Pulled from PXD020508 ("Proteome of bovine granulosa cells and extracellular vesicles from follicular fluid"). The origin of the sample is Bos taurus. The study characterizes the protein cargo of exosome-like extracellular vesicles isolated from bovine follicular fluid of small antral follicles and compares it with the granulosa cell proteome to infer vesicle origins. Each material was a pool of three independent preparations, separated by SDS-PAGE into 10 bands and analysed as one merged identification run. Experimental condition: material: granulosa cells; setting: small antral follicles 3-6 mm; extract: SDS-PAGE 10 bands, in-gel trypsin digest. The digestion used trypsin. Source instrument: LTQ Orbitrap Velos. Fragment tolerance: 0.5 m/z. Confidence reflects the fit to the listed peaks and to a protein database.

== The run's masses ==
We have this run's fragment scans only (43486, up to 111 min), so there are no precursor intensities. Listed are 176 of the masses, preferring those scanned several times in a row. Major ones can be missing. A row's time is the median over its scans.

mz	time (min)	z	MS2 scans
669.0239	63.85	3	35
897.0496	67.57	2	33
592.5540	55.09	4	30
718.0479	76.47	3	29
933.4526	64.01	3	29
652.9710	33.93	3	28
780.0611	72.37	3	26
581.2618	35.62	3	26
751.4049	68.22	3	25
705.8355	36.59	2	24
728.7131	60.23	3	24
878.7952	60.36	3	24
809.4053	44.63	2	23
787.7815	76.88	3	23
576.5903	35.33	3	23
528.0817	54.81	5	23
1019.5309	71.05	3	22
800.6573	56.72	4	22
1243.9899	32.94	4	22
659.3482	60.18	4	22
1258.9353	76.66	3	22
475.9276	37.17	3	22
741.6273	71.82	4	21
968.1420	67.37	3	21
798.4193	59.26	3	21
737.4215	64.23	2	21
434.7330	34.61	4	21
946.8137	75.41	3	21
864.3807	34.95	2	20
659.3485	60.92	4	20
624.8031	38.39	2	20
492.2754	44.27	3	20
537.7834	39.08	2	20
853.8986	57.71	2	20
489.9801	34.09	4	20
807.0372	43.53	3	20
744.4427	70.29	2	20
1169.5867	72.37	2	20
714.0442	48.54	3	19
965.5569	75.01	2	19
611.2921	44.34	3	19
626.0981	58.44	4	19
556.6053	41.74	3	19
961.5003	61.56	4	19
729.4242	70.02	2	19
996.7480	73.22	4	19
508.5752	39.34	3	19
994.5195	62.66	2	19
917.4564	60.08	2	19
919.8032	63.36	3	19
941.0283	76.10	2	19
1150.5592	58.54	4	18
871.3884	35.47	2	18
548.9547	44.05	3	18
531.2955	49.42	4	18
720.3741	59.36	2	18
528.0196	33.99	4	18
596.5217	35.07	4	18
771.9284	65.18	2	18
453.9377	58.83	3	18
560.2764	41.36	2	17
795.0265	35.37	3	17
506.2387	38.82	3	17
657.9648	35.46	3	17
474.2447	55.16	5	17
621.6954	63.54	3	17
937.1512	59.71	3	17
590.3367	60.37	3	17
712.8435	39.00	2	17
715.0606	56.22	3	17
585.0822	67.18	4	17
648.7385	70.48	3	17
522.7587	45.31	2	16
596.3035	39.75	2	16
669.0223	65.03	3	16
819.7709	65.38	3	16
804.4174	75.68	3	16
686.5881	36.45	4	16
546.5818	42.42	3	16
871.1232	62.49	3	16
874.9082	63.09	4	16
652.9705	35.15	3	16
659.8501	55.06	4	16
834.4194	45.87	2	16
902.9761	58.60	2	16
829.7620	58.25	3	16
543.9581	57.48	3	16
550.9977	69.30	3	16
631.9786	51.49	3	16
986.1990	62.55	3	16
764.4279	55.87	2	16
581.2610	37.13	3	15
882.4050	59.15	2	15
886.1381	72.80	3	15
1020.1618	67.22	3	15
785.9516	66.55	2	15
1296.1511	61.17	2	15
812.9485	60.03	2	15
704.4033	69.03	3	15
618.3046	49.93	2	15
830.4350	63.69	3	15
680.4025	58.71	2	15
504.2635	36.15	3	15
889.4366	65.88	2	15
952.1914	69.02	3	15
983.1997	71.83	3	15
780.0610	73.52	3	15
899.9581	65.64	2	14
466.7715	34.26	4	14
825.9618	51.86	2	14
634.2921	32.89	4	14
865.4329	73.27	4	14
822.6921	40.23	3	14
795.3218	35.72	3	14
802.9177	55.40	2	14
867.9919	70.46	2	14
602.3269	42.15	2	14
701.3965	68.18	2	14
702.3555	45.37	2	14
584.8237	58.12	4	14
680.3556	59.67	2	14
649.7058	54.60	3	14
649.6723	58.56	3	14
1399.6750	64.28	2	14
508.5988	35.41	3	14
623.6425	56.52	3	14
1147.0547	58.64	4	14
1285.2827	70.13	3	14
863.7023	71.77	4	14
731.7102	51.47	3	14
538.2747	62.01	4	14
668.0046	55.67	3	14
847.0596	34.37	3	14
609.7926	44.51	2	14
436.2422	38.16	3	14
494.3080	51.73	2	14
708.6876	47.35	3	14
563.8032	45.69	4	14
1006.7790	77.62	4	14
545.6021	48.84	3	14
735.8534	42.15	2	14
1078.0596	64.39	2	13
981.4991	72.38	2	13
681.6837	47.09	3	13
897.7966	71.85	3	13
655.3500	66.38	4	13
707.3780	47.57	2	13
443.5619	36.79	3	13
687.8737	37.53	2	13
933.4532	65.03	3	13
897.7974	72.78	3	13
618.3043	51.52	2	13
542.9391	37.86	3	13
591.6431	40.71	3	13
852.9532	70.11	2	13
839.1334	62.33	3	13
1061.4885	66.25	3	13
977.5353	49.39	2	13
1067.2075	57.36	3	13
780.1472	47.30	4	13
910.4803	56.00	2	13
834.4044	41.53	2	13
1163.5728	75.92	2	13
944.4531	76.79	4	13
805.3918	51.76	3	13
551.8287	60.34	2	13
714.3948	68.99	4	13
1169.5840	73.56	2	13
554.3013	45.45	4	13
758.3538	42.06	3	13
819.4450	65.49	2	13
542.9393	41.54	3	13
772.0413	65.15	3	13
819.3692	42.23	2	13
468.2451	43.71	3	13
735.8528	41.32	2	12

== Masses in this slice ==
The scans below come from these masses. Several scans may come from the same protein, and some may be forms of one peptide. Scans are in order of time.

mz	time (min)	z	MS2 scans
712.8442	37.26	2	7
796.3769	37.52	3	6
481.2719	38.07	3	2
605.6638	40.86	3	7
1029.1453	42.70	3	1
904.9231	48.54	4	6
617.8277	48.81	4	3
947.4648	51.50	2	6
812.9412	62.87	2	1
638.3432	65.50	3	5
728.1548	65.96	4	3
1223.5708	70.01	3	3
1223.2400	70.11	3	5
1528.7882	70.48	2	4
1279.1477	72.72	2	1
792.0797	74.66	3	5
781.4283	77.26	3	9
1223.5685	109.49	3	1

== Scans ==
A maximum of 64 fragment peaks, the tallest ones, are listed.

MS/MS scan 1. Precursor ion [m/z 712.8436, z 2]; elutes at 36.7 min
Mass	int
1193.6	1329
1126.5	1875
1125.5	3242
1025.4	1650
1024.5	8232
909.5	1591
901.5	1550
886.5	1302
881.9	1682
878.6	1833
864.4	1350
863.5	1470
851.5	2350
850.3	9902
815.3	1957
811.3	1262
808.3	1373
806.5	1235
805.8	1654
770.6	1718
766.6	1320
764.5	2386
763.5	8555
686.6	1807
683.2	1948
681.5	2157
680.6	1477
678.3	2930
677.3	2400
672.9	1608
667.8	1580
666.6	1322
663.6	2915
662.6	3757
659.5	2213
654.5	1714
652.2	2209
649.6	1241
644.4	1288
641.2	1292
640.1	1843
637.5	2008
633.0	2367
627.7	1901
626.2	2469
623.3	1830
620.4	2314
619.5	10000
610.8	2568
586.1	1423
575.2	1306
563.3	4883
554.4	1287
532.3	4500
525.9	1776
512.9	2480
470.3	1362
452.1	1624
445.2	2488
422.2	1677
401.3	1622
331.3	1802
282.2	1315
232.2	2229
Peptide matches:
* ISITC(+57.02)SGSSSNVGR (confidence 0.99)
Protein: a variant or close relative of Immunoglobulin light chain, lambda gene cluster (IGL@, Q1RMN8)
Peaks accounted for:
| m/z | ion |
|---|---|
| 232.2 | y2 |
| 331.3 | y3 |
| 445.2 | y4 |
| 532.3 | y5 |
| 619.5 | y6 |
| 763.5 | y8 |
| 850.3 | y9 |
| 575.2 | b5 |
| 662.6 | b6 |
| 1193.6 | b12 |
| 644.4 | b6-H2O |
| 620.4 | y6 13C |
| 764.5 | y8 13C |
| 851.5 | y9 13C |

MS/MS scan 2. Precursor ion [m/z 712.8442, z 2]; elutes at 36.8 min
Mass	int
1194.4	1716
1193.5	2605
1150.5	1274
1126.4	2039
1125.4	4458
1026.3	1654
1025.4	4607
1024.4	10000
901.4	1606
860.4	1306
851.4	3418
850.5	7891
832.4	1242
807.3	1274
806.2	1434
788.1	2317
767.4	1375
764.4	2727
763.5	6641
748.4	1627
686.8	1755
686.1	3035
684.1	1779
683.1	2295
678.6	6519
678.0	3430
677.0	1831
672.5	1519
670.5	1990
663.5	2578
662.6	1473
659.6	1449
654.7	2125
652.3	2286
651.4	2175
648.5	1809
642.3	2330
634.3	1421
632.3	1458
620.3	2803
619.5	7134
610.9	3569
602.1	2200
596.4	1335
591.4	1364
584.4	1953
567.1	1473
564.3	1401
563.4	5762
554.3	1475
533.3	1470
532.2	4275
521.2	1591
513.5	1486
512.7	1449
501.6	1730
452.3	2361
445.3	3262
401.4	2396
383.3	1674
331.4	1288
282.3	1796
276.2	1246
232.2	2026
The same precursor as scan 1 and at about the same time. The peaks in common include that scan's b12, y2, y3, y4, y5, y6, y8 and y9.
Peptide matches:
* ISITC(+57.02)SGSSSNVGR (confidence 0.99)
Protein: a variant or close relative of Immunoglobulin light chain, lambda gene cluster (IGL@, Q1RMN8)
Peaks accounted for:
| m/z | ion |
|---|---|
| 232.2 | y2 |
| 331.4 | y3 |
| 445.3 | y4 |
| 532.2 | y5 |
| 619.5 | y6 |
| 763.5 | y8 |
| 850.5 | y9 |
| 662.6 | b6 |
| 1193.5 | b12 |
| 634.3 | a6 |
| 533.3 | y5 13C |
| 764.4 | y8 13C |
| 851.4 | y9 13C |
| 1194.4 | b12 13C |

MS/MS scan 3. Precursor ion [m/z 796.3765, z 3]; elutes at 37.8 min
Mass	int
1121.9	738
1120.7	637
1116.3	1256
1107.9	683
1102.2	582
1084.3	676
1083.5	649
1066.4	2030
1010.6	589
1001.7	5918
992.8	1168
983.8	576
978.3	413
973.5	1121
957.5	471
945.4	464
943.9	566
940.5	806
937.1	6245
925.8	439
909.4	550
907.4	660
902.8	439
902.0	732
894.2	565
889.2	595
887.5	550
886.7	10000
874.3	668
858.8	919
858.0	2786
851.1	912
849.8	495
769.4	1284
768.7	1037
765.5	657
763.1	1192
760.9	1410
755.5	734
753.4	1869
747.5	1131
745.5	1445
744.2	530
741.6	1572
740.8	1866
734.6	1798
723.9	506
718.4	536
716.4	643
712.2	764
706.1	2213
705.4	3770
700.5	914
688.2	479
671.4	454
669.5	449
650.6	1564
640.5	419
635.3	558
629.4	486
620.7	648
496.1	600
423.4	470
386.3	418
Peptide matches:
* AGQEETGFSAPSSQPAKESHSVR (confidence 0.90)
Protein: Solute carrier family 29 member 1 (SLC29A1, F6PZI3)
Peaks accounted for:
| m/z | ion |
|---|---|
| 1010.6 | y9 |
| 705.4 | y13^2 |
| 740.8 | y14^2 |
| 858.0 | y16^2 |
| 886.7 | y17^2 |
| 937.1 | y18^2 |
| 1001.7 | y19^2 |
| 1066.4 | y20^2 |
| 386.3 | b4 |
| 907.4 | b9 |
| 978.3 | b10 |
| 902.0 | b18^2 |
| 945.4 | b19^2 |
| 1120.7 | y10-H2O |

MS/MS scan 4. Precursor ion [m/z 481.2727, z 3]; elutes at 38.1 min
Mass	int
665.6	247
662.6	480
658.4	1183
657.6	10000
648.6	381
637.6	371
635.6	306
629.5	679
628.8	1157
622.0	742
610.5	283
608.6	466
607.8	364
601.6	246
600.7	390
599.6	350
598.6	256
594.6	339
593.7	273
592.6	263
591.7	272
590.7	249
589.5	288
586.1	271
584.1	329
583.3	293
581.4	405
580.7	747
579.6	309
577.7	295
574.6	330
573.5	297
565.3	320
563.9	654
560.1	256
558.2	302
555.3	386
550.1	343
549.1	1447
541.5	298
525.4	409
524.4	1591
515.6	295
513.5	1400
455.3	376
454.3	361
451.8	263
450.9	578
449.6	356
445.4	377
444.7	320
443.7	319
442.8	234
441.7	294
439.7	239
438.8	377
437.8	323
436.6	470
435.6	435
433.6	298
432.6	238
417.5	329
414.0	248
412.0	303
Peptide matches:
* KGC(+57.02)AGVITLNRPR (confidence 0.99)
Protein: 3-hydroxyisobutyryl-CoA hydrolase, mitochondrial (HIBCH, Q2HJ73)
Peaks accounted for:
| m/z | ion |
|---|---|
| 513.5 | y9^2 |
| 549.1 | y10^2 |
| 628.8 | y11^2 |
| 657.6 | y12^2 |
| 524.4 | y4-H2O |
| 525.4 | y4-H2O 13C |

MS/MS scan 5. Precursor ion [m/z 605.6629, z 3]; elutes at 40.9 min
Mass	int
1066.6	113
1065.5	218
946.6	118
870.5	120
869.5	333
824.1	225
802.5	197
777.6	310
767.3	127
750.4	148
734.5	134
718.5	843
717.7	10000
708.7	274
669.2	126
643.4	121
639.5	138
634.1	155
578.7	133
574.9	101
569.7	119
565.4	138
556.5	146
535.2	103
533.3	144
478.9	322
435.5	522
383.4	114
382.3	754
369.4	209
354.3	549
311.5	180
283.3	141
Peptide matches:
* APNVPAAEPVPESPKGVR (confidence 0.90)
Protein: Adenylate kinase 2, mitochondrial (AK2, P08166)
Peaks accounted for:
| m/z | ion |
|---|---|
| 869.5 | y8 |
| 435.5 | y8^2 |
| 1065.5 | y10 |
| 717.7 | y14^2 |
| 478.9 | y14^3 |
| 824.1 | y16^2 |
| 382.3 | b4 |
| 708.7 | y14-H2O^2 |
| 354.3 | a4 |
| 383.4 | b4 13C |
| 870.5 | y8 13C |
| 1066.6 | y10 13C |

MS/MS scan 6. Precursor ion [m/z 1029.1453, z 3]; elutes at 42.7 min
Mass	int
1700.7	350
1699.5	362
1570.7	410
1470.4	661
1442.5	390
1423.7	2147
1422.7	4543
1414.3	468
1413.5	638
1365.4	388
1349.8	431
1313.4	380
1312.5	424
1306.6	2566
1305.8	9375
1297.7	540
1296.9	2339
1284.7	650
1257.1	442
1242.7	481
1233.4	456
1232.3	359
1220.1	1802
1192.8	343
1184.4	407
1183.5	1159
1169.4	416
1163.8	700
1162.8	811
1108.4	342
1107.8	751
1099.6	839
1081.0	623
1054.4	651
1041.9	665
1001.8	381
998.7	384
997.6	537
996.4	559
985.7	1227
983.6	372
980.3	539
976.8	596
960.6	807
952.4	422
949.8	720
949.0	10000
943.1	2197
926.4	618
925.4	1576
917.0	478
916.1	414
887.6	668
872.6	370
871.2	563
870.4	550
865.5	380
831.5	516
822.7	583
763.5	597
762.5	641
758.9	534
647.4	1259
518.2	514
Peptide matches:
* LQPHPGLEKKEEEEEEEEYDEGSNLK (confidence 0.99)
Protein: Malectin (MLEC, A0AAA9TDE9)
Peaks accounted for:
| m/z | ion |
|---|---|
| 518.2 | y5 |
| 647.4 | y6 |
| 762.5 | y7 |
| 925.4 | y8 |
| 1054.4 | y9 |
| 1183.5 | y10 |
| 1312.5 | y11 |
| 1570.7 | y13 |
| 1257.1 | y21^2 |
| 1305.8 | y22^2 |
| 1422.7 | y24^2 |
| 949.0 | y24^3 |
| 872.6 | b8 |
| 887.6 | b15^2 |
| 1081.0 | b18^2 |
| 1162.8 | b19^2 |
| 1220.1 | b20^2 |
| 1284.7 | b21^2 |
| 1470.4 | b25^2 |
| 983.6 | b9-NH3 |
| 1296.9 | y22-H2O^2 or y22-NH3^2 |
| 926.4 | y8 13C |
| 1184.4 | y10 13C |
| 1313.4 | y11 13C |

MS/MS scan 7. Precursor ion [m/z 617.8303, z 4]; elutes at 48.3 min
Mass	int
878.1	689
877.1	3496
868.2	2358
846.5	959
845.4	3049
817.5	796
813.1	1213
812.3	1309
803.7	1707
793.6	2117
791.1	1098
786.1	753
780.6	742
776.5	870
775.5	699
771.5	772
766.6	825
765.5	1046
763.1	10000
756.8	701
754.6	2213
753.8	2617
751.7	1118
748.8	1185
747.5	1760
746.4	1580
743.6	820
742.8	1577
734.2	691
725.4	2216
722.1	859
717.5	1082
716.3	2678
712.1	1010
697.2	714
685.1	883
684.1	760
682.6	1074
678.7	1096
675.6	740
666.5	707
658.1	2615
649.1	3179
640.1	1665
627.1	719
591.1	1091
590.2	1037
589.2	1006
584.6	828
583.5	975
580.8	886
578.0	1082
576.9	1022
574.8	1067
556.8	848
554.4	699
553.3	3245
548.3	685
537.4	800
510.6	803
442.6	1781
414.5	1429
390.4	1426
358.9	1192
Peptide matches:
* IRLEAYHTQTTPLVEYYSKR (confidence 0.99)
Protein: Adenylate kinase 2, mitochondrial (AK2, P08166)
Peaks accounted for:
| m/z | ion |
|---|---|
| 553.3 | y4 |
| 716.3 | y5 |
| 845.4 | y6 |
| 578.0 | y9^2 |
| 742.8 | y12^2 |
| 793.6 | y13^2 |
| 746.4 | b6 |
| 556.8 | b9^2 |
| 658.1 | b11^2 |
| 763.1 | b13^2 |
| 877.1 | b15^2 |
| 649.1 | b11-H2O^2 |
| 554.4 | y4 13C |
| 717.5 | y5 13C |
| 846.5 | y6 13C |

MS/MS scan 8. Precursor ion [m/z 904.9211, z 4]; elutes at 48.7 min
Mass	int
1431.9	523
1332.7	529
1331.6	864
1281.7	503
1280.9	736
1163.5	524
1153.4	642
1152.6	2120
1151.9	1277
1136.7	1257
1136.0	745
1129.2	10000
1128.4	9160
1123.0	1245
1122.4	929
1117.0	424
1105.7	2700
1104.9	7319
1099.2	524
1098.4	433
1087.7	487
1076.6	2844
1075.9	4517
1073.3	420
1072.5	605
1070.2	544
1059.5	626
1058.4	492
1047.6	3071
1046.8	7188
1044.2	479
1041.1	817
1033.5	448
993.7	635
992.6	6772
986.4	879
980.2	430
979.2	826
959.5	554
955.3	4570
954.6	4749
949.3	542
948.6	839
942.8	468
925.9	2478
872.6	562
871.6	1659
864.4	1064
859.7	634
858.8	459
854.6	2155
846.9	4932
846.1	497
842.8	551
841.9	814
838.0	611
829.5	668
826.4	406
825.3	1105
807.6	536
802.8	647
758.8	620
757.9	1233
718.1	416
Peptide matches:
* YAASSYLSLTSSDWKSKGSYSC(+57.02)EVTHEGSTVTK (confidence 0.99)
Protein: Immunoglobulin light chain, lambda gene cluster (IGL@, Q1RMN8)
Peaks accounted for:
| m/z | ion |
|---|---|
| 959.5 | y9 |
| 871.6 | y16^2 |
| 979.2 | y18^2 |
| 954.6 | y26^3 |
| 992.6 | y27^3 |
| 1046.8 | y28^3 |
| 1075.9 | y29^3 |
| 1104.9 | y30^3 |
| 1128.4 | y31^3 |
| 825.3 | b8-H2O or y22^3 |

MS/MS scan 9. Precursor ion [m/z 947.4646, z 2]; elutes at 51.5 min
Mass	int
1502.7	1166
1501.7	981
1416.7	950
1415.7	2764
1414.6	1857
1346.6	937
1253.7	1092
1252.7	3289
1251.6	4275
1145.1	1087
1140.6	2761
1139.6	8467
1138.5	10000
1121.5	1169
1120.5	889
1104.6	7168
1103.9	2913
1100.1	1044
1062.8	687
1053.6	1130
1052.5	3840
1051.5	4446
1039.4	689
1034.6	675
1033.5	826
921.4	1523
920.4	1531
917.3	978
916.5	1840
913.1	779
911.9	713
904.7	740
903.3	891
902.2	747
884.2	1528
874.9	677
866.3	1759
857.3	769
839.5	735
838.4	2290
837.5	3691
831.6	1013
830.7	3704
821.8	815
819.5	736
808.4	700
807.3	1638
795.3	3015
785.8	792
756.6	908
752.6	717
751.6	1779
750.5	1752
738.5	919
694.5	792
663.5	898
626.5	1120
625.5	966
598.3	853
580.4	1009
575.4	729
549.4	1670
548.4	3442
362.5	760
Peptide matches:
* YAASSYLSLTSSDWKSK (confidence 0.99)
Protein: Immunoglobulin light chain, lambda gene cluster (IGL@, Q1RMN8)
Peaks accounted for:
| m/z | ion |
|---|---|
| 548.4 | y4 |
| 663.5 | y5 |
| 750.5 | y6 |
| 837.5 | y7 |
| 1051.5 | y9 |
| 1138.5 | y10 |
| 1251.6 | y11 |
| 626.5 | y11^2 |
| 1414.6 | y12 |
| 1501.7 | y13 |
| 751.6 | y13^2 |
| 795.3 | y14^2 |
| 830.7 | y15^2 |
| 756.6 | b7 |
| 1346.6 | b13 |
| 819.5 | y7-H2O |
| 920.4 | y8-H2O |
| 1033.5 | y9-H2O |
| 1120.5 | y10-H2O |
| 1121.5 | y10-NH3 |
| 785.8 | y14-H2O^2 |
| 738.5 | b7-H2O |
| 1039.4 | b10-H2O |
| 549.4 | y4 13C |
| 838.4 | y7 13C |
| 1139.6 | y10 13C |
| 1252.7 | y11 13C |

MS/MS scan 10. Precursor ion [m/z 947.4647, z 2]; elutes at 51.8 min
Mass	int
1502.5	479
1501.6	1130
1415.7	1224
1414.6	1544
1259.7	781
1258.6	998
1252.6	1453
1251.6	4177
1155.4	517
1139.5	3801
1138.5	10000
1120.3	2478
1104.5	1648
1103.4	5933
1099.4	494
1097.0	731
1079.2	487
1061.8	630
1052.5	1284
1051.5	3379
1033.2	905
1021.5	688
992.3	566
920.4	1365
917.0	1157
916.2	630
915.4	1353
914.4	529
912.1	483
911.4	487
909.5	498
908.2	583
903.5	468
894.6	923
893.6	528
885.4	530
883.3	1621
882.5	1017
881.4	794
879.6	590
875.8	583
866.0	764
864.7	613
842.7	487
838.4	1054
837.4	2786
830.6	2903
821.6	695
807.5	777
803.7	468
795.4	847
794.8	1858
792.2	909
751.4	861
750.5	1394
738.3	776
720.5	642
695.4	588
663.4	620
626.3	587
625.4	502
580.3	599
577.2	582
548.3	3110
The same precursor as scan 9 and at about the same time. Recurring here: that scan's y9, y10, y11, y11^2, y12, y13, y14^2 and y15^2.
Peptide matches:
* YAASSYLSLTSSDWKSK (confidence 0.99)
Protein: Immunoglobulin light chain, lambda gene cluster (IGL@, Q1RMN8)
Peaks accounted for:
| m/z | ion |
|---|---|
| 548.3 | y4 |
| 663.4 | y5 |
| 750.5 | y6 |
| 837.4 | y7 |
| 1051.5 | y9 |
| 1138.5 | y10 |
| 1251.6 | y11 |
| 626.3 | y11^2 |
| 1414.6 | y12 |
| 1501.6 | y13 |
| 794.8 | y14^2 |
| 830.6 | y15^2 |
| 920.4 | y8-H2O |
| 738.3 | b7-H2O |
| 751.4 | y6 13C |
| 838.4 | y7 13C |
| 1052.5 | y9 13C |
| 1139.5 | y10 13C |
| 1252.6 | y11 13C |
| 1415.7 | y12 13C |
| 1502.5 | y13 13C |

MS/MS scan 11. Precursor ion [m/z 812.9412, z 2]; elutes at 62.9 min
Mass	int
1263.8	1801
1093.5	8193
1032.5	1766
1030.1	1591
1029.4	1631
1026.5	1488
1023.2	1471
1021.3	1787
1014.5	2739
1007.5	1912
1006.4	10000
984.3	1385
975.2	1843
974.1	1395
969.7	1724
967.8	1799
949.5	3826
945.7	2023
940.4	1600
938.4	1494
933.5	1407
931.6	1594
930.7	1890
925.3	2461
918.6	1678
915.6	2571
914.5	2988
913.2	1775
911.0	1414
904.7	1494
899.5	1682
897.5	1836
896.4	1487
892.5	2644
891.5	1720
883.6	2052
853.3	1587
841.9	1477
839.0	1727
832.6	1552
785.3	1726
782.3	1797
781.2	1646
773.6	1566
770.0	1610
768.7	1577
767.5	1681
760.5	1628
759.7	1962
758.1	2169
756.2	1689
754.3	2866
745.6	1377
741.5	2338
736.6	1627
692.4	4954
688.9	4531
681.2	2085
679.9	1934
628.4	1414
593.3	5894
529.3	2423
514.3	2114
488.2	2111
Peptide matches:
* FTLGLSGGSLVSM(+15.99)LAR (confidence 0.99)
Protein: 6-phosphogluconolactonase (PGLS, Q2TBQ8)
Peaks accounted for:
| m/z | ion |
|---|---|
| 593.3 | y5 |
| 692.4 | y6 |
| 892.5 | y8 |
| 949.5 | y9 |
| 1006.4 | y10 |
| 1093.5 | y11 |
| 1263.8 | y13 |
| 688.9 | y14^2 |
| 933.5 | b10 |
| 1032.5 | b11 |
| 488.2 | y4-H2O |
| 514.3 | b5-H2O |
| 1014.5 | b11-H2O |
| 1007.5 | y10 13C |

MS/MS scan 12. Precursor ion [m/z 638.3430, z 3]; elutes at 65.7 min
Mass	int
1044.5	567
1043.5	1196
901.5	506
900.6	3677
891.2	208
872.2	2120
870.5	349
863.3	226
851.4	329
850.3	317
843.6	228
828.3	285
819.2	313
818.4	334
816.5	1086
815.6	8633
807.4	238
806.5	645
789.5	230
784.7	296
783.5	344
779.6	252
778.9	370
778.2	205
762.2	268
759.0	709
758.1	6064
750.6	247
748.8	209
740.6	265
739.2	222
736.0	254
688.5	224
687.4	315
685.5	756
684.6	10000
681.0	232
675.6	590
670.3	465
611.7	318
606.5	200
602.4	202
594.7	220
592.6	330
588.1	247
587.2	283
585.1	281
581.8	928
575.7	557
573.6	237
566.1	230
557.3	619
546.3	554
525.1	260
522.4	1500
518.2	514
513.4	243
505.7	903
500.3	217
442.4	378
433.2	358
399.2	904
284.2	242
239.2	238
Peptide matches:
* LGLDFPNLPYLIDGTHK (confidence 0.99)
Protein: Glutathione S-transferase Mu 1 (GSTM1, Q9N0V4)
Peaks accounted for:
| m/z | ion |
|---|---|
| 557.3 | y5 |
| 670.3 | y6 |
| 783.5 | y7 |
| 1043.5 | y9 |
| 522.4 | y9^2 |
| 684.6 | y12^2 |
| 758.1 | y13^2 |
| 505.7 | y13^3 |
| 872.2 | y15^2 |
| 581.8 | y15^3 |
| 900.6 | y16^2 |
| 399.2 | b4 |
| 546.3 | b5 |
| 870.5 | b8 |
| 815.6 | y14^2 or b15^2 |
| 1044.5 | y9 13C |

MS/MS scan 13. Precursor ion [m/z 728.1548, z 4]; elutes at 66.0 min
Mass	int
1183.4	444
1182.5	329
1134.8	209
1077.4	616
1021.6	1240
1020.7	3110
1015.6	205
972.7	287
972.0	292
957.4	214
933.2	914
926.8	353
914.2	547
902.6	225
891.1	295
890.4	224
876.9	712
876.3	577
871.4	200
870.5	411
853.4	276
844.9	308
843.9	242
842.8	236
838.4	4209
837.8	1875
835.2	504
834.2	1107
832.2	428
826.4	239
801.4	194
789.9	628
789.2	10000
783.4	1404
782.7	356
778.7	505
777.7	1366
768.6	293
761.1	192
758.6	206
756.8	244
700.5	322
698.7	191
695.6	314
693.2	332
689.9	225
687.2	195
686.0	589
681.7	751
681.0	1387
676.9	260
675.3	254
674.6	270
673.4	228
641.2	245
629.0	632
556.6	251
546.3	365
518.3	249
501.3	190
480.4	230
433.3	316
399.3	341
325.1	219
Relative to scan 12, this peptide measures about 996.58 Da heavier. The peaks in common include scan 12's b4, b5 and b8. Shifted by that mass, divided by the ion's charge: scan 12's y9^2 to 1020.7 (y18^2 here).
Peptide matches:
* LGLDFPNLPYLIDGTHKLTQSNAILR (confidence 0.99)
Protein: Glutathione S-transferase Mu 1 (GSTM1, Q9N0V4)
Peaks accounted for:
| m/z | ion |
|---|---|
| 673.4 | y6 |
| 801.4 | y7 |
| 902.6 | y8 |
| 1015.6 | y9 |
| 777.7 | y14^2 |
| 834.2 | y15^2 |
| 1020.7 | y18^2 |
| 681.0 | y18^3 |
| 1077.4 | y19^2 |
| 789.2 | y21^3 |
| 933.2 | y25^3 |
| 399.3 | b4 |
| 546.3 | b5 |
| 870.5 | b8 |
| 783.4 | y7-H2O |
| 853.4 | b8-NH3 |
| 871.4 | b8 13C |

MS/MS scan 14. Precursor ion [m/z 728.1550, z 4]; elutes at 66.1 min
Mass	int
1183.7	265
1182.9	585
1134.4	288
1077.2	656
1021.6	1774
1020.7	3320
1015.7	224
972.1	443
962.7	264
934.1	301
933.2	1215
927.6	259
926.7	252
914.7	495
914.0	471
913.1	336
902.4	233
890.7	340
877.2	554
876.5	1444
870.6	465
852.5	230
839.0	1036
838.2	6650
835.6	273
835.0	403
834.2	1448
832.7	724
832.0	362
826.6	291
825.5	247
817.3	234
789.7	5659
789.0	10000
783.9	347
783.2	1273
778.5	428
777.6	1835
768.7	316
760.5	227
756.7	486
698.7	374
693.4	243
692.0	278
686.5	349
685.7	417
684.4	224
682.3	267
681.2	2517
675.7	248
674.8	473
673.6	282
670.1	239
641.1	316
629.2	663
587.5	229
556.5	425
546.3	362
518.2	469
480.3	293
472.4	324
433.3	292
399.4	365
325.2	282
Same precursor as scan 13 and at about the same time. Recurring here: that scan's y9, y14^2, y15^2, y18^2, y18^3, y19^2, y21^3 and y25^3.
Peptide matches:
* LGLDFPNLPYLIDGTHKLTQSNAILR (confidence 0.99)
Protein: Glutathione S-transferase Mu 1 (GSTM1, Q9N0V4)
Peaks accounted for:
| m/z | ion |
|---|---|
| 472.4 | y4 |
| 1015.7 | y9 |
| 777.6 | y14^2 |
| 834.2 | y15^2 |
| 890.7 | y16^2 |
| 972.1 | y17^2 |
| 1020.7 | y18^2 |
| 681.2 | y18^3 |
| 1077.2 | y19^2 |
| 1134.4 | y20^2 |
| 1182.9 | y21^2 |
| 789.0 | y21^3 |
| 838.2 | y22^3 |
| 876.5 | y23^3 |
| 933.2 | y25^3 |
| 399.4 | b4 |
| 546.3 | b5 |
| 852.5 | b8-H2O |

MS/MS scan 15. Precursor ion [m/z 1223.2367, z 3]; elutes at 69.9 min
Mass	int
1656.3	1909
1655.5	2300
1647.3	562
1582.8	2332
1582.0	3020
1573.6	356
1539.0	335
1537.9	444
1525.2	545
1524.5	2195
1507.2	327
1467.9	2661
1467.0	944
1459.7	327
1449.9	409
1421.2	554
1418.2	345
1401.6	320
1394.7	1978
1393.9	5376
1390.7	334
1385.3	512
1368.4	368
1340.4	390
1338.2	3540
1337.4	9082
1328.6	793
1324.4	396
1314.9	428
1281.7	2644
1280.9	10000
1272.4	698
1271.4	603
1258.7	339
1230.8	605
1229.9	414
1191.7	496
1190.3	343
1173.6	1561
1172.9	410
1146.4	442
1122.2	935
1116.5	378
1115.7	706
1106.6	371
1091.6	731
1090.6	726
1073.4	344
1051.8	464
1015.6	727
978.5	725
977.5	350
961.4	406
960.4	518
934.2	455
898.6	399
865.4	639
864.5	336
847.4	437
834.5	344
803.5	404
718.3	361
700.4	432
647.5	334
Peptide matches:
* SGTIFDNFLITNDEAYAEEFGNETWGVTKAAEK (confidence 0.99)
Protein: Calreticulin (CALR, P52193)
Peaks accounted for:
| m/z | ion |
|---|---|
| 647.5 | y6 |
| 803.5 | y8 |
| 1390.7 | y13 |
| 1537.9 | y14 |
| 898.6 | y16^2 |
| 934.2 | y17^2 |
| 1015.6 | y18^2 |
| 1115.7 | y20^2 |
| 1280.9 | y23^2 |
| 1337.4 | y24^2 |
| 1393.9 | y25^2 |
| 1467.0 | y26^2 |
| 1524.5 | y27^2 |
| 1582.0 | y28^2 |
| 1655.5 | y29^2 |
| 718.3 | b7-NH3 |
| 865.4 | b8-NH3 |
| 977.5 | b9-H2O |
| 1091.6 | b10-NH3 |
| 1539.0 | y14 13C |

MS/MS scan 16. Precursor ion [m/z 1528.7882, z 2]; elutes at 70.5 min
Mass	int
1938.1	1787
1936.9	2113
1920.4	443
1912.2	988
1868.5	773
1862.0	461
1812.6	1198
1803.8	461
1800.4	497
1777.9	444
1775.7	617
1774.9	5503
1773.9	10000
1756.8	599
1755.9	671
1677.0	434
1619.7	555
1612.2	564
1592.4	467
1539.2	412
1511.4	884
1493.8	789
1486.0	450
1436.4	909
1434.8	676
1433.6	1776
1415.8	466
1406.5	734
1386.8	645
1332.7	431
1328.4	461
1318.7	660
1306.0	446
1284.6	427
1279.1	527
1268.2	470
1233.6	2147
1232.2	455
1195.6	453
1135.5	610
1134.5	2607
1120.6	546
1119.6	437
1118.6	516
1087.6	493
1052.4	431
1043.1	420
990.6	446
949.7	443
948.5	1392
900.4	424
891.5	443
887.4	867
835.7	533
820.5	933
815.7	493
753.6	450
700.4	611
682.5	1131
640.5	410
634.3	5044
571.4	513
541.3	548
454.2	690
Peptide matches:
* ATLVC(+57.02)LISDFYPGSVTVVWKADGSTITR (confidence 0.90)
Protein: Immunoglobulin light chain, lambda gene cluster (IGL@, Q1RMN8)
Peaks accounted for:
| m/z | ion |
|---|---|
| 634.3 | y6 |
| 820.5 | y8 |
| 948.5 | y9 |
| 1134.5 | y10 |
| 1233.6 | y11 |
| 1332.7 | y12 |
| 1433.6 | y13 |
| 1773.9 | y17 |
| 887.4 | y17^2 |
| 1936.9 | y18 |
| 1120.6 | b10 |
| 1755.9 | y17-H2O |
| 1135.5 | y10 13C |
| 1434.8 | y13 13C |
| 1756.8 | y17-H2O 13C |
| 1774.9 | y17 13C |

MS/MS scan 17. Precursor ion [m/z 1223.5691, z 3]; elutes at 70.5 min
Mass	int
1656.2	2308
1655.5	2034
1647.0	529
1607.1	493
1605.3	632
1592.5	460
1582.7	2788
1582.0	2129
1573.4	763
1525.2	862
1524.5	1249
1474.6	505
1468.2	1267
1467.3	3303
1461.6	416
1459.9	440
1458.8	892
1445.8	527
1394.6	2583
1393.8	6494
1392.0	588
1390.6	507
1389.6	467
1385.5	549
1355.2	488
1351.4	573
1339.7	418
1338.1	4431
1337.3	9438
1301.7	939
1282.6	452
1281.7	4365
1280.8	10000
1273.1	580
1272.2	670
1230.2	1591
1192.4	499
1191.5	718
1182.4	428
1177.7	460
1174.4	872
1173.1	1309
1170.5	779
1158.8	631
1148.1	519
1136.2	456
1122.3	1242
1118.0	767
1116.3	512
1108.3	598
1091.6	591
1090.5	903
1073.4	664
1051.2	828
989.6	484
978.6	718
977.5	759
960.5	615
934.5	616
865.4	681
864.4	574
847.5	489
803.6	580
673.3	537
Peptide matches:
* SGTIFDNFLITNDEAYAEEFGNETWGVTKAAEK with an M+1 precursor (confidence 0.65)
* SGTIFDN(+0.98)FLITNDEAYAEEFGNETWGVTKAAEK (confidence 0.10)
* SGTIFDNFLITN(+0.98)DEAYAEEFGNETWGVTKAAEK (confidence 0.05)
Protein: Calreticulin (CALR, P52193), if the peptide is right
Peaks accounted for (first sequence):
| m/z | ion |
|---|---|
| 803.6 | y8 |
| 989.6 | y9 |
| 1090.5 | y10 |
| 1390.6 | y13 |
| 1051.2 | y19^2 |
| 1173.1 | y21^2 |
| 1230.2 | y22^2 |
| 1280.8 | y23^2 |
| 1337.3 | y24^2 |
| 1393.8 | y25^2 |
| 1467.3 | y26^2 |
| 1524.5 | y27^2 |
| 1582.0 | y28^2 |
| 1655.5 | y29^2 |
| 1461.6 | b26^2 |
| 864.4 | b8-H2O |
| 865.4 | b8-NH3 |
| 977.5 | b9-H2O |
| 1191.5 | b11-H2O |
| 1192.4 | b11-H2O 13C |

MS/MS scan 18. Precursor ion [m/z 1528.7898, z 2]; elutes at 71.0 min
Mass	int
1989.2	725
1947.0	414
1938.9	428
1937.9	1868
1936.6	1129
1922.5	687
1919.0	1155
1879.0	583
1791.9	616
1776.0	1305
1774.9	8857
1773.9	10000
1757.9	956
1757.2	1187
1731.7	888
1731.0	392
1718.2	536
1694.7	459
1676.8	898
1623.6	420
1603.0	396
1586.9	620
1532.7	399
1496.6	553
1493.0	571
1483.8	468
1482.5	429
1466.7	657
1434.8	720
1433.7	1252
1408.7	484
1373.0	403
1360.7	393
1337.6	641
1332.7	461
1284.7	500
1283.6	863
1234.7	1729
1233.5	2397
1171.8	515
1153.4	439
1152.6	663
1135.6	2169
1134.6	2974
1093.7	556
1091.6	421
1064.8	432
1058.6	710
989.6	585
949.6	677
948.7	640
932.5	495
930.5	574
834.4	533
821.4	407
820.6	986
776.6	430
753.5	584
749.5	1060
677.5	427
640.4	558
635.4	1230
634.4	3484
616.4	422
Same precursor as scan 16 and at about the same time. Shared peaks include scan 16's y6, y8, y9, y10, y11, y12, y13 and y17.
Peptide matches:
* ATLVC(+57.02)LISDFYPGSVTVVWKADGSTITR (confidence 0.90)
Protein: Immunoglobulin light chain, lambda gene cluster (IGL@, Q1RMN8)
Peaks accounted for:
| m/z | ion |
|---|---|
| 634.4 | y6 |
| 749.5 | y7 |
| 820.6 | y8 |
| 948.7 | y9 |
| 1134.6 | y10 |
| 1233.5 | y11 |
| 1332.7 | y12 |
| 1433.7 | y13 |
| 1532.7 | y14 |
| 1676.8 | y16 |
| 1773.9 | y17 |
| 1283.6 | b11 |
| 1623.6 | b15 |
| 616.4 | y6-H2O |
| 930.5 | y9-H2O |
| 1919.0 | y18-H2O |
| 640.4 | b6-H2O |
| 753.5 | b7-H2O |
| 635.4 | y6 13C |
| 821.4 | y8 13C |
| 1135.6 | y10 13C |
| 1234.7 | y11 13C |
| 1284.7 | b11 13C |
| 1434.8 | y13 13C |
| 1774.9 | y17 13C |

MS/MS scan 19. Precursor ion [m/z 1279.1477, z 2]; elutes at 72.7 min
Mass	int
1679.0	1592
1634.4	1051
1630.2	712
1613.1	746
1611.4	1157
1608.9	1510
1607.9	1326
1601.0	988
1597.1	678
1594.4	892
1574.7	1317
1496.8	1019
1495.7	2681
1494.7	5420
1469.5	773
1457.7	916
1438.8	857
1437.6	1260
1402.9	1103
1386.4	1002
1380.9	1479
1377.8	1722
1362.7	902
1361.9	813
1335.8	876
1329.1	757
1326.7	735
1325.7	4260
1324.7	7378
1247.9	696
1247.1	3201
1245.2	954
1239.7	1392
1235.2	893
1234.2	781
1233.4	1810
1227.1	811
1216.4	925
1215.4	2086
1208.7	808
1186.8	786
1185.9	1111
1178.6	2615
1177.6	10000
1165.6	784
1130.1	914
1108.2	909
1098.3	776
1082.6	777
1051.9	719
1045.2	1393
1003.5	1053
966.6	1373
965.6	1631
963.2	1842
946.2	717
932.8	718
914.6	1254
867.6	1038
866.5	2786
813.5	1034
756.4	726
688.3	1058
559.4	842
Peptide matches:
* SVFAM(+15.99)PETAIGLFPDVGGGYFLPR (confidence 0.90)
Protein: 3-hydroxyisobutyryl-CoA hydrolase, mitochondrial (HIBCH, Q2HJ73)
Peaks accounted for:
| m/z | ion |
|---|---|
| 866.5 | y8 |
| 965.6 | y9 |
| 1177.6 | y11 |
| 1324.7 | y12 |
| 1437.6 | y13 |
| 1494.7 | y14 |
| 1607.9 | y15 |
| 1679.0 | y16 |
| 1003.5 | y19^2 |
| 1380.9 | b13 |
| 946.2 | y18-H2O^2 |
| 1362.7 | b13-H2O |
| 1574.7 | b15-H2O |
| 867.6 | y8 13C |
| 1178.6 | y11 13C |
| 1325.7 | y12 13C |
| 1438.8 | y13 13C |
| 1495.7 | y14 13C |
| 1608.9 | y15 13C |

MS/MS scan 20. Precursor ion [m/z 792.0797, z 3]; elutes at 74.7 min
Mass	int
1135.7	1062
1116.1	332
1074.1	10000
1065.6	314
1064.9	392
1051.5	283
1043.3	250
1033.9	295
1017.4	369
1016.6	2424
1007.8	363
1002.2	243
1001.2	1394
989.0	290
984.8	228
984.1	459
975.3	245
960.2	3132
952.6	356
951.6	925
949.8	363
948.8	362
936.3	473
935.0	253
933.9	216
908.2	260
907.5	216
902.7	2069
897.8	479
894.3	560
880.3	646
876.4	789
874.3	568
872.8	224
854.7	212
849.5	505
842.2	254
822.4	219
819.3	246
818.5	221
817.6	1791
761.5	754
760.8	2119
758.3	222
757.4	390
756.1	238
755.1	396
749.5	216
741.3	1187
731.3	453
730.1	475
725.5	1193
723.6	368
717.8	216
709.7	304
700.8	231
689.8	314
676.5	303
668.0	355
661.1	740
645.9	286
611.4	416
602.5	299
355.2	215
Peptide matches:
* NLDLDGIIAEVKAQYEEIANR (confidence 0.99)
Protein: Keratin, type II cytoskeletal 8 (KRT8, P05786) (or a close relative)
Peaks accounted for:
| m/z | ion |
|---|---|
| 731.3 | y6 |
| 894.3 | y7 |
| 725.5 | y12^2 |
| 760.8 | y13^2 |
| 817.6 | y14^2 |
| 902.7 | y16^2 |
| 960.2 | y17^2 |
| 1016.6 | y18^2 |
| 1074.1 | y19^2 |
| 741.3 | b7 |
| 951.6 | b17^2 |
| 876.4 | y7-H2O |

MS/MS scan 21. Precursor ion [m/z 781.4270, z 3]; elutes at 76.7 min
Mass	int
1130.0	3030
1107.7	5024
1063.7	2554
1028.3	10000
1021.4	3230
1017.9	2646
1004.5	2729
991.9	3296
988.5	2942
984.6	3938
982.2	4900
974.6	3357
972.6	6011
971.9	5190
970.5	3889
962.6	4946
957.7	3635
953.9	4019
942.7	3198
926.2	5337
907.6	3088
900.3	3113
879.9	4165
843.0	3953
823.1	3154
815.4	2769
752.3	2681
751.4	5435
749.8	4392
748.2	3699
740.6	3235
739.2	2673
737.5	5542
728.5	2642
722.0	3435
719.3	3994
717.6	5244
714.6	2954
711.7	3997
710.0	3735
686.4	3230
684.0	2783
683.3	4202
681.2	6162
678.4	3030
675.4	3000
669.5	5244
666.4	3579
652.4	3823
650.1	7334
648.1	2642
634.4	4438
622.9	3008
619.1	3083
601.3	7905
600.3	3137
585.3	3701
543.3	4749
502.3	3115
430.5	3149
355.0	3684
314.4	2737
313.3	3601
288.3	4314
Peptide matches:
* (+42.01)-SSALEELQKDLEEVKVLLEK (confidence 0.99)
Protein: Calcyclin-binding protein (CACYBP, Q3T168)
Peaks accounted for:
| m/z | ion |
|---|---|
| 502.3 | y4 |
| 601.3 | y5 |
| 957.7 | y8 |
| 600.3 | y10^2 |
| 722.0 | y12^2 |
| 843.0 | y14^2 |
| 971.9 | y16^2 |
| 648.1 | y16^3 |
| 1063.7 | y18^2 |
| 900.3 | b8 |
| 1028.3 | y17^2 or b9 |

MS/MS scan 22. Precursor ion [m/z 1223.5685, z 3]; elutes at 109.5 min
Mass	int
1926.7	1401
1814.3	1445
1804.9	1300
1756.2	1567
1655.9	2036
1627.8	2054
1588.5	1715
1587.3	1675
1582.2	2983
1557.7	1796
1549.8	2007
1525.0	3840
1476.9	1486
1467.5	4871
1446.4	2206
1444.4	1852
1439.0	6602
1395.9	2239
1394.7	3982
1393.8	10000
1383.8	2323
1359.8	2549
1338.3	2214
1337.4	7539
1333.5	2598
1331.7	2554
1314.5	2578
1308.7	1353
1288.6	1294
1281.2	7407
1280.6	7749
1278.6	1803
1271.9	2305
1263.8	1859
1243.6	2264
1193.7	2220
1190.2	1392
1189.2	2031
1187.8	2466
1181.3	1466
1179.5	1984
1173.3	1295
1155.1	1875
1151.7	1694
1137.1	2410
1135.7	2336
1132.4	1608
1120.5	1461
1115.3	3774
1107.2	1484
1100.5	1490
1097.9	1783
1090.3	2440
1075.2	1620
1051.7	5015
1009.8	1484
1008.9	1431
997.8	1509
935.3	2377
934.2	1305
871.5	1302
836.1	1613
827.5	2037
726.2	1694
Peptide matches:
* SGTIFDN(+0.98)FLITNDEAYAEEFGNETWGVTKAAEK (confidence 0.40)
* SGTIFDNFLITN(+0.98)DEAYAEEFGNETWGVTKAAEK (confidence 0.25)
* SGTIFDNFLITNDEAYAEEFGN(+0.98)ETWGVTKAAEK (confidence 0.15)
The peaks do not settle the modification site.
Protein: Calreticulin (CALR, P52193), if the peptide is right
Peaks accounted for (first sequence):
| m/z | ion |
|---|---|
| 1333.5 | y12 |
| 934.2 | y17^2 |
| 1115.3 | y20^2 |
| 1173.3 | y21^2 |
| 1280.6 | y23^2 |
| 1337.4 | y24^2 |
| 1393.8 | y25^2 |
| 1467.5 | y26^2 |
| 1525.0 | y27^2 |
| 1582.2 | y28^2 |
| 1655.9 | y29^2 |
| 1331.7 | b24-H2O^2 |

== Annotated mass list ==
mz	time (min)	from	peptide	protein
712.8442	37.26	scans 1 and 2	ISITC(+57.02)SGSSSNVGR	a variant or close relative of IGL@
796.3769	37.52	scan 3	AGQEETGFSAPSSQPAKESHSVR	SLC29A1
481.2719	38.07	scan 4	KGC(+57.02)AGVITLNRPR	HIBCH
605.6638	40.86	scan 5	APNVPAAEPVPESPKGVR	AK2
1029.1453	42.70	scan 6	LQPHPGLEKKEEEEEEEEYDEGSNLK	MLEC
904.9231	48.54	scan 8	YAASSYLSLTSSDWKSKGSYSC(+57.02)EVTHEGSTVTK	IGL@
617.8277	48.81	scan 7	IRLEAYHTQTTPLVEYYSKR	AK2
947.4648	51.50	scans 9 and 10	YAASSYLSLTSSDWKSK	IGL@
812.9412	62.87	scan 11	FTLGLSGGSLVSM(+15.99)LAR	PGLS
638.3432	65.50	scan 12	LGLDFPNLPYLIDGTHK	GSTM1
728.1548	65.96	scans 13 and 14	LGLDFPNLPYLIDGTHKLTQSNAILR	GSTM1
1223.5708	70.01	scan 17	SGTIFDNFLITNDEAYAEEFGNETWGVTKAAEK with an M+1 precursor (uncertain)	CALR, if the peptide is right
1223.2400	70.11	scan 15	SGTIFDNFLITNDEAYAEEFGNETWGVTKAAEK	CALR
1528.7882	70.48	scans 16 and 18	ATLVC(+57.02)LISDFYPGSVTVVWKADGSTITR	IGL@
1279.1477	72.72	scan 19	SVFAM(+15.99)PETAIGLFPDVGGGYFLPR	HIBCH
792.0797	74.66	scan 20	NLDLDGIIAEVKAQYEEIANR	KRT8 (or a close relative)
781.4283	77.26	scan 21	(+42.01)-SSALEELQKDLEEVKVLLEK	CACYBP
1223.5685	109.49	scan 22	SGTIFDN(+0.98)FLITNDEAYAEEFGNETWGVTKAAEK (only a guess)	CALR, if the peptide is right

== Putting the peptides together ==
- Scans 1, 2, 8, 9, 10, 16 and 18: 4 peptides of Immunoglobulin light chain, lambda gene cluster (IGL@, Q1RMN8) or of its close relatives.
- Scans 4 and 19: 2 peptides of 3-hydroxyisobutyryl-CoA hydrolase, mitochondrial (HIBCH, Q2HJ73). These scans cover residues 43-55 and 163-186 of its 386 residues.
- Scans 5 and 7: 2 peptides of Adenylate kinase 2, mitochondrial (AK2, P08166). These scans cover residues 2-19 and 187-206 of its 241 residues.
- Scans 12, 13 and 14: 2 peptides of Glutathione S-transferase Mu 1 (GSTM1, Q9N0V4). These scans cover residues 53-78 of its 218 residues.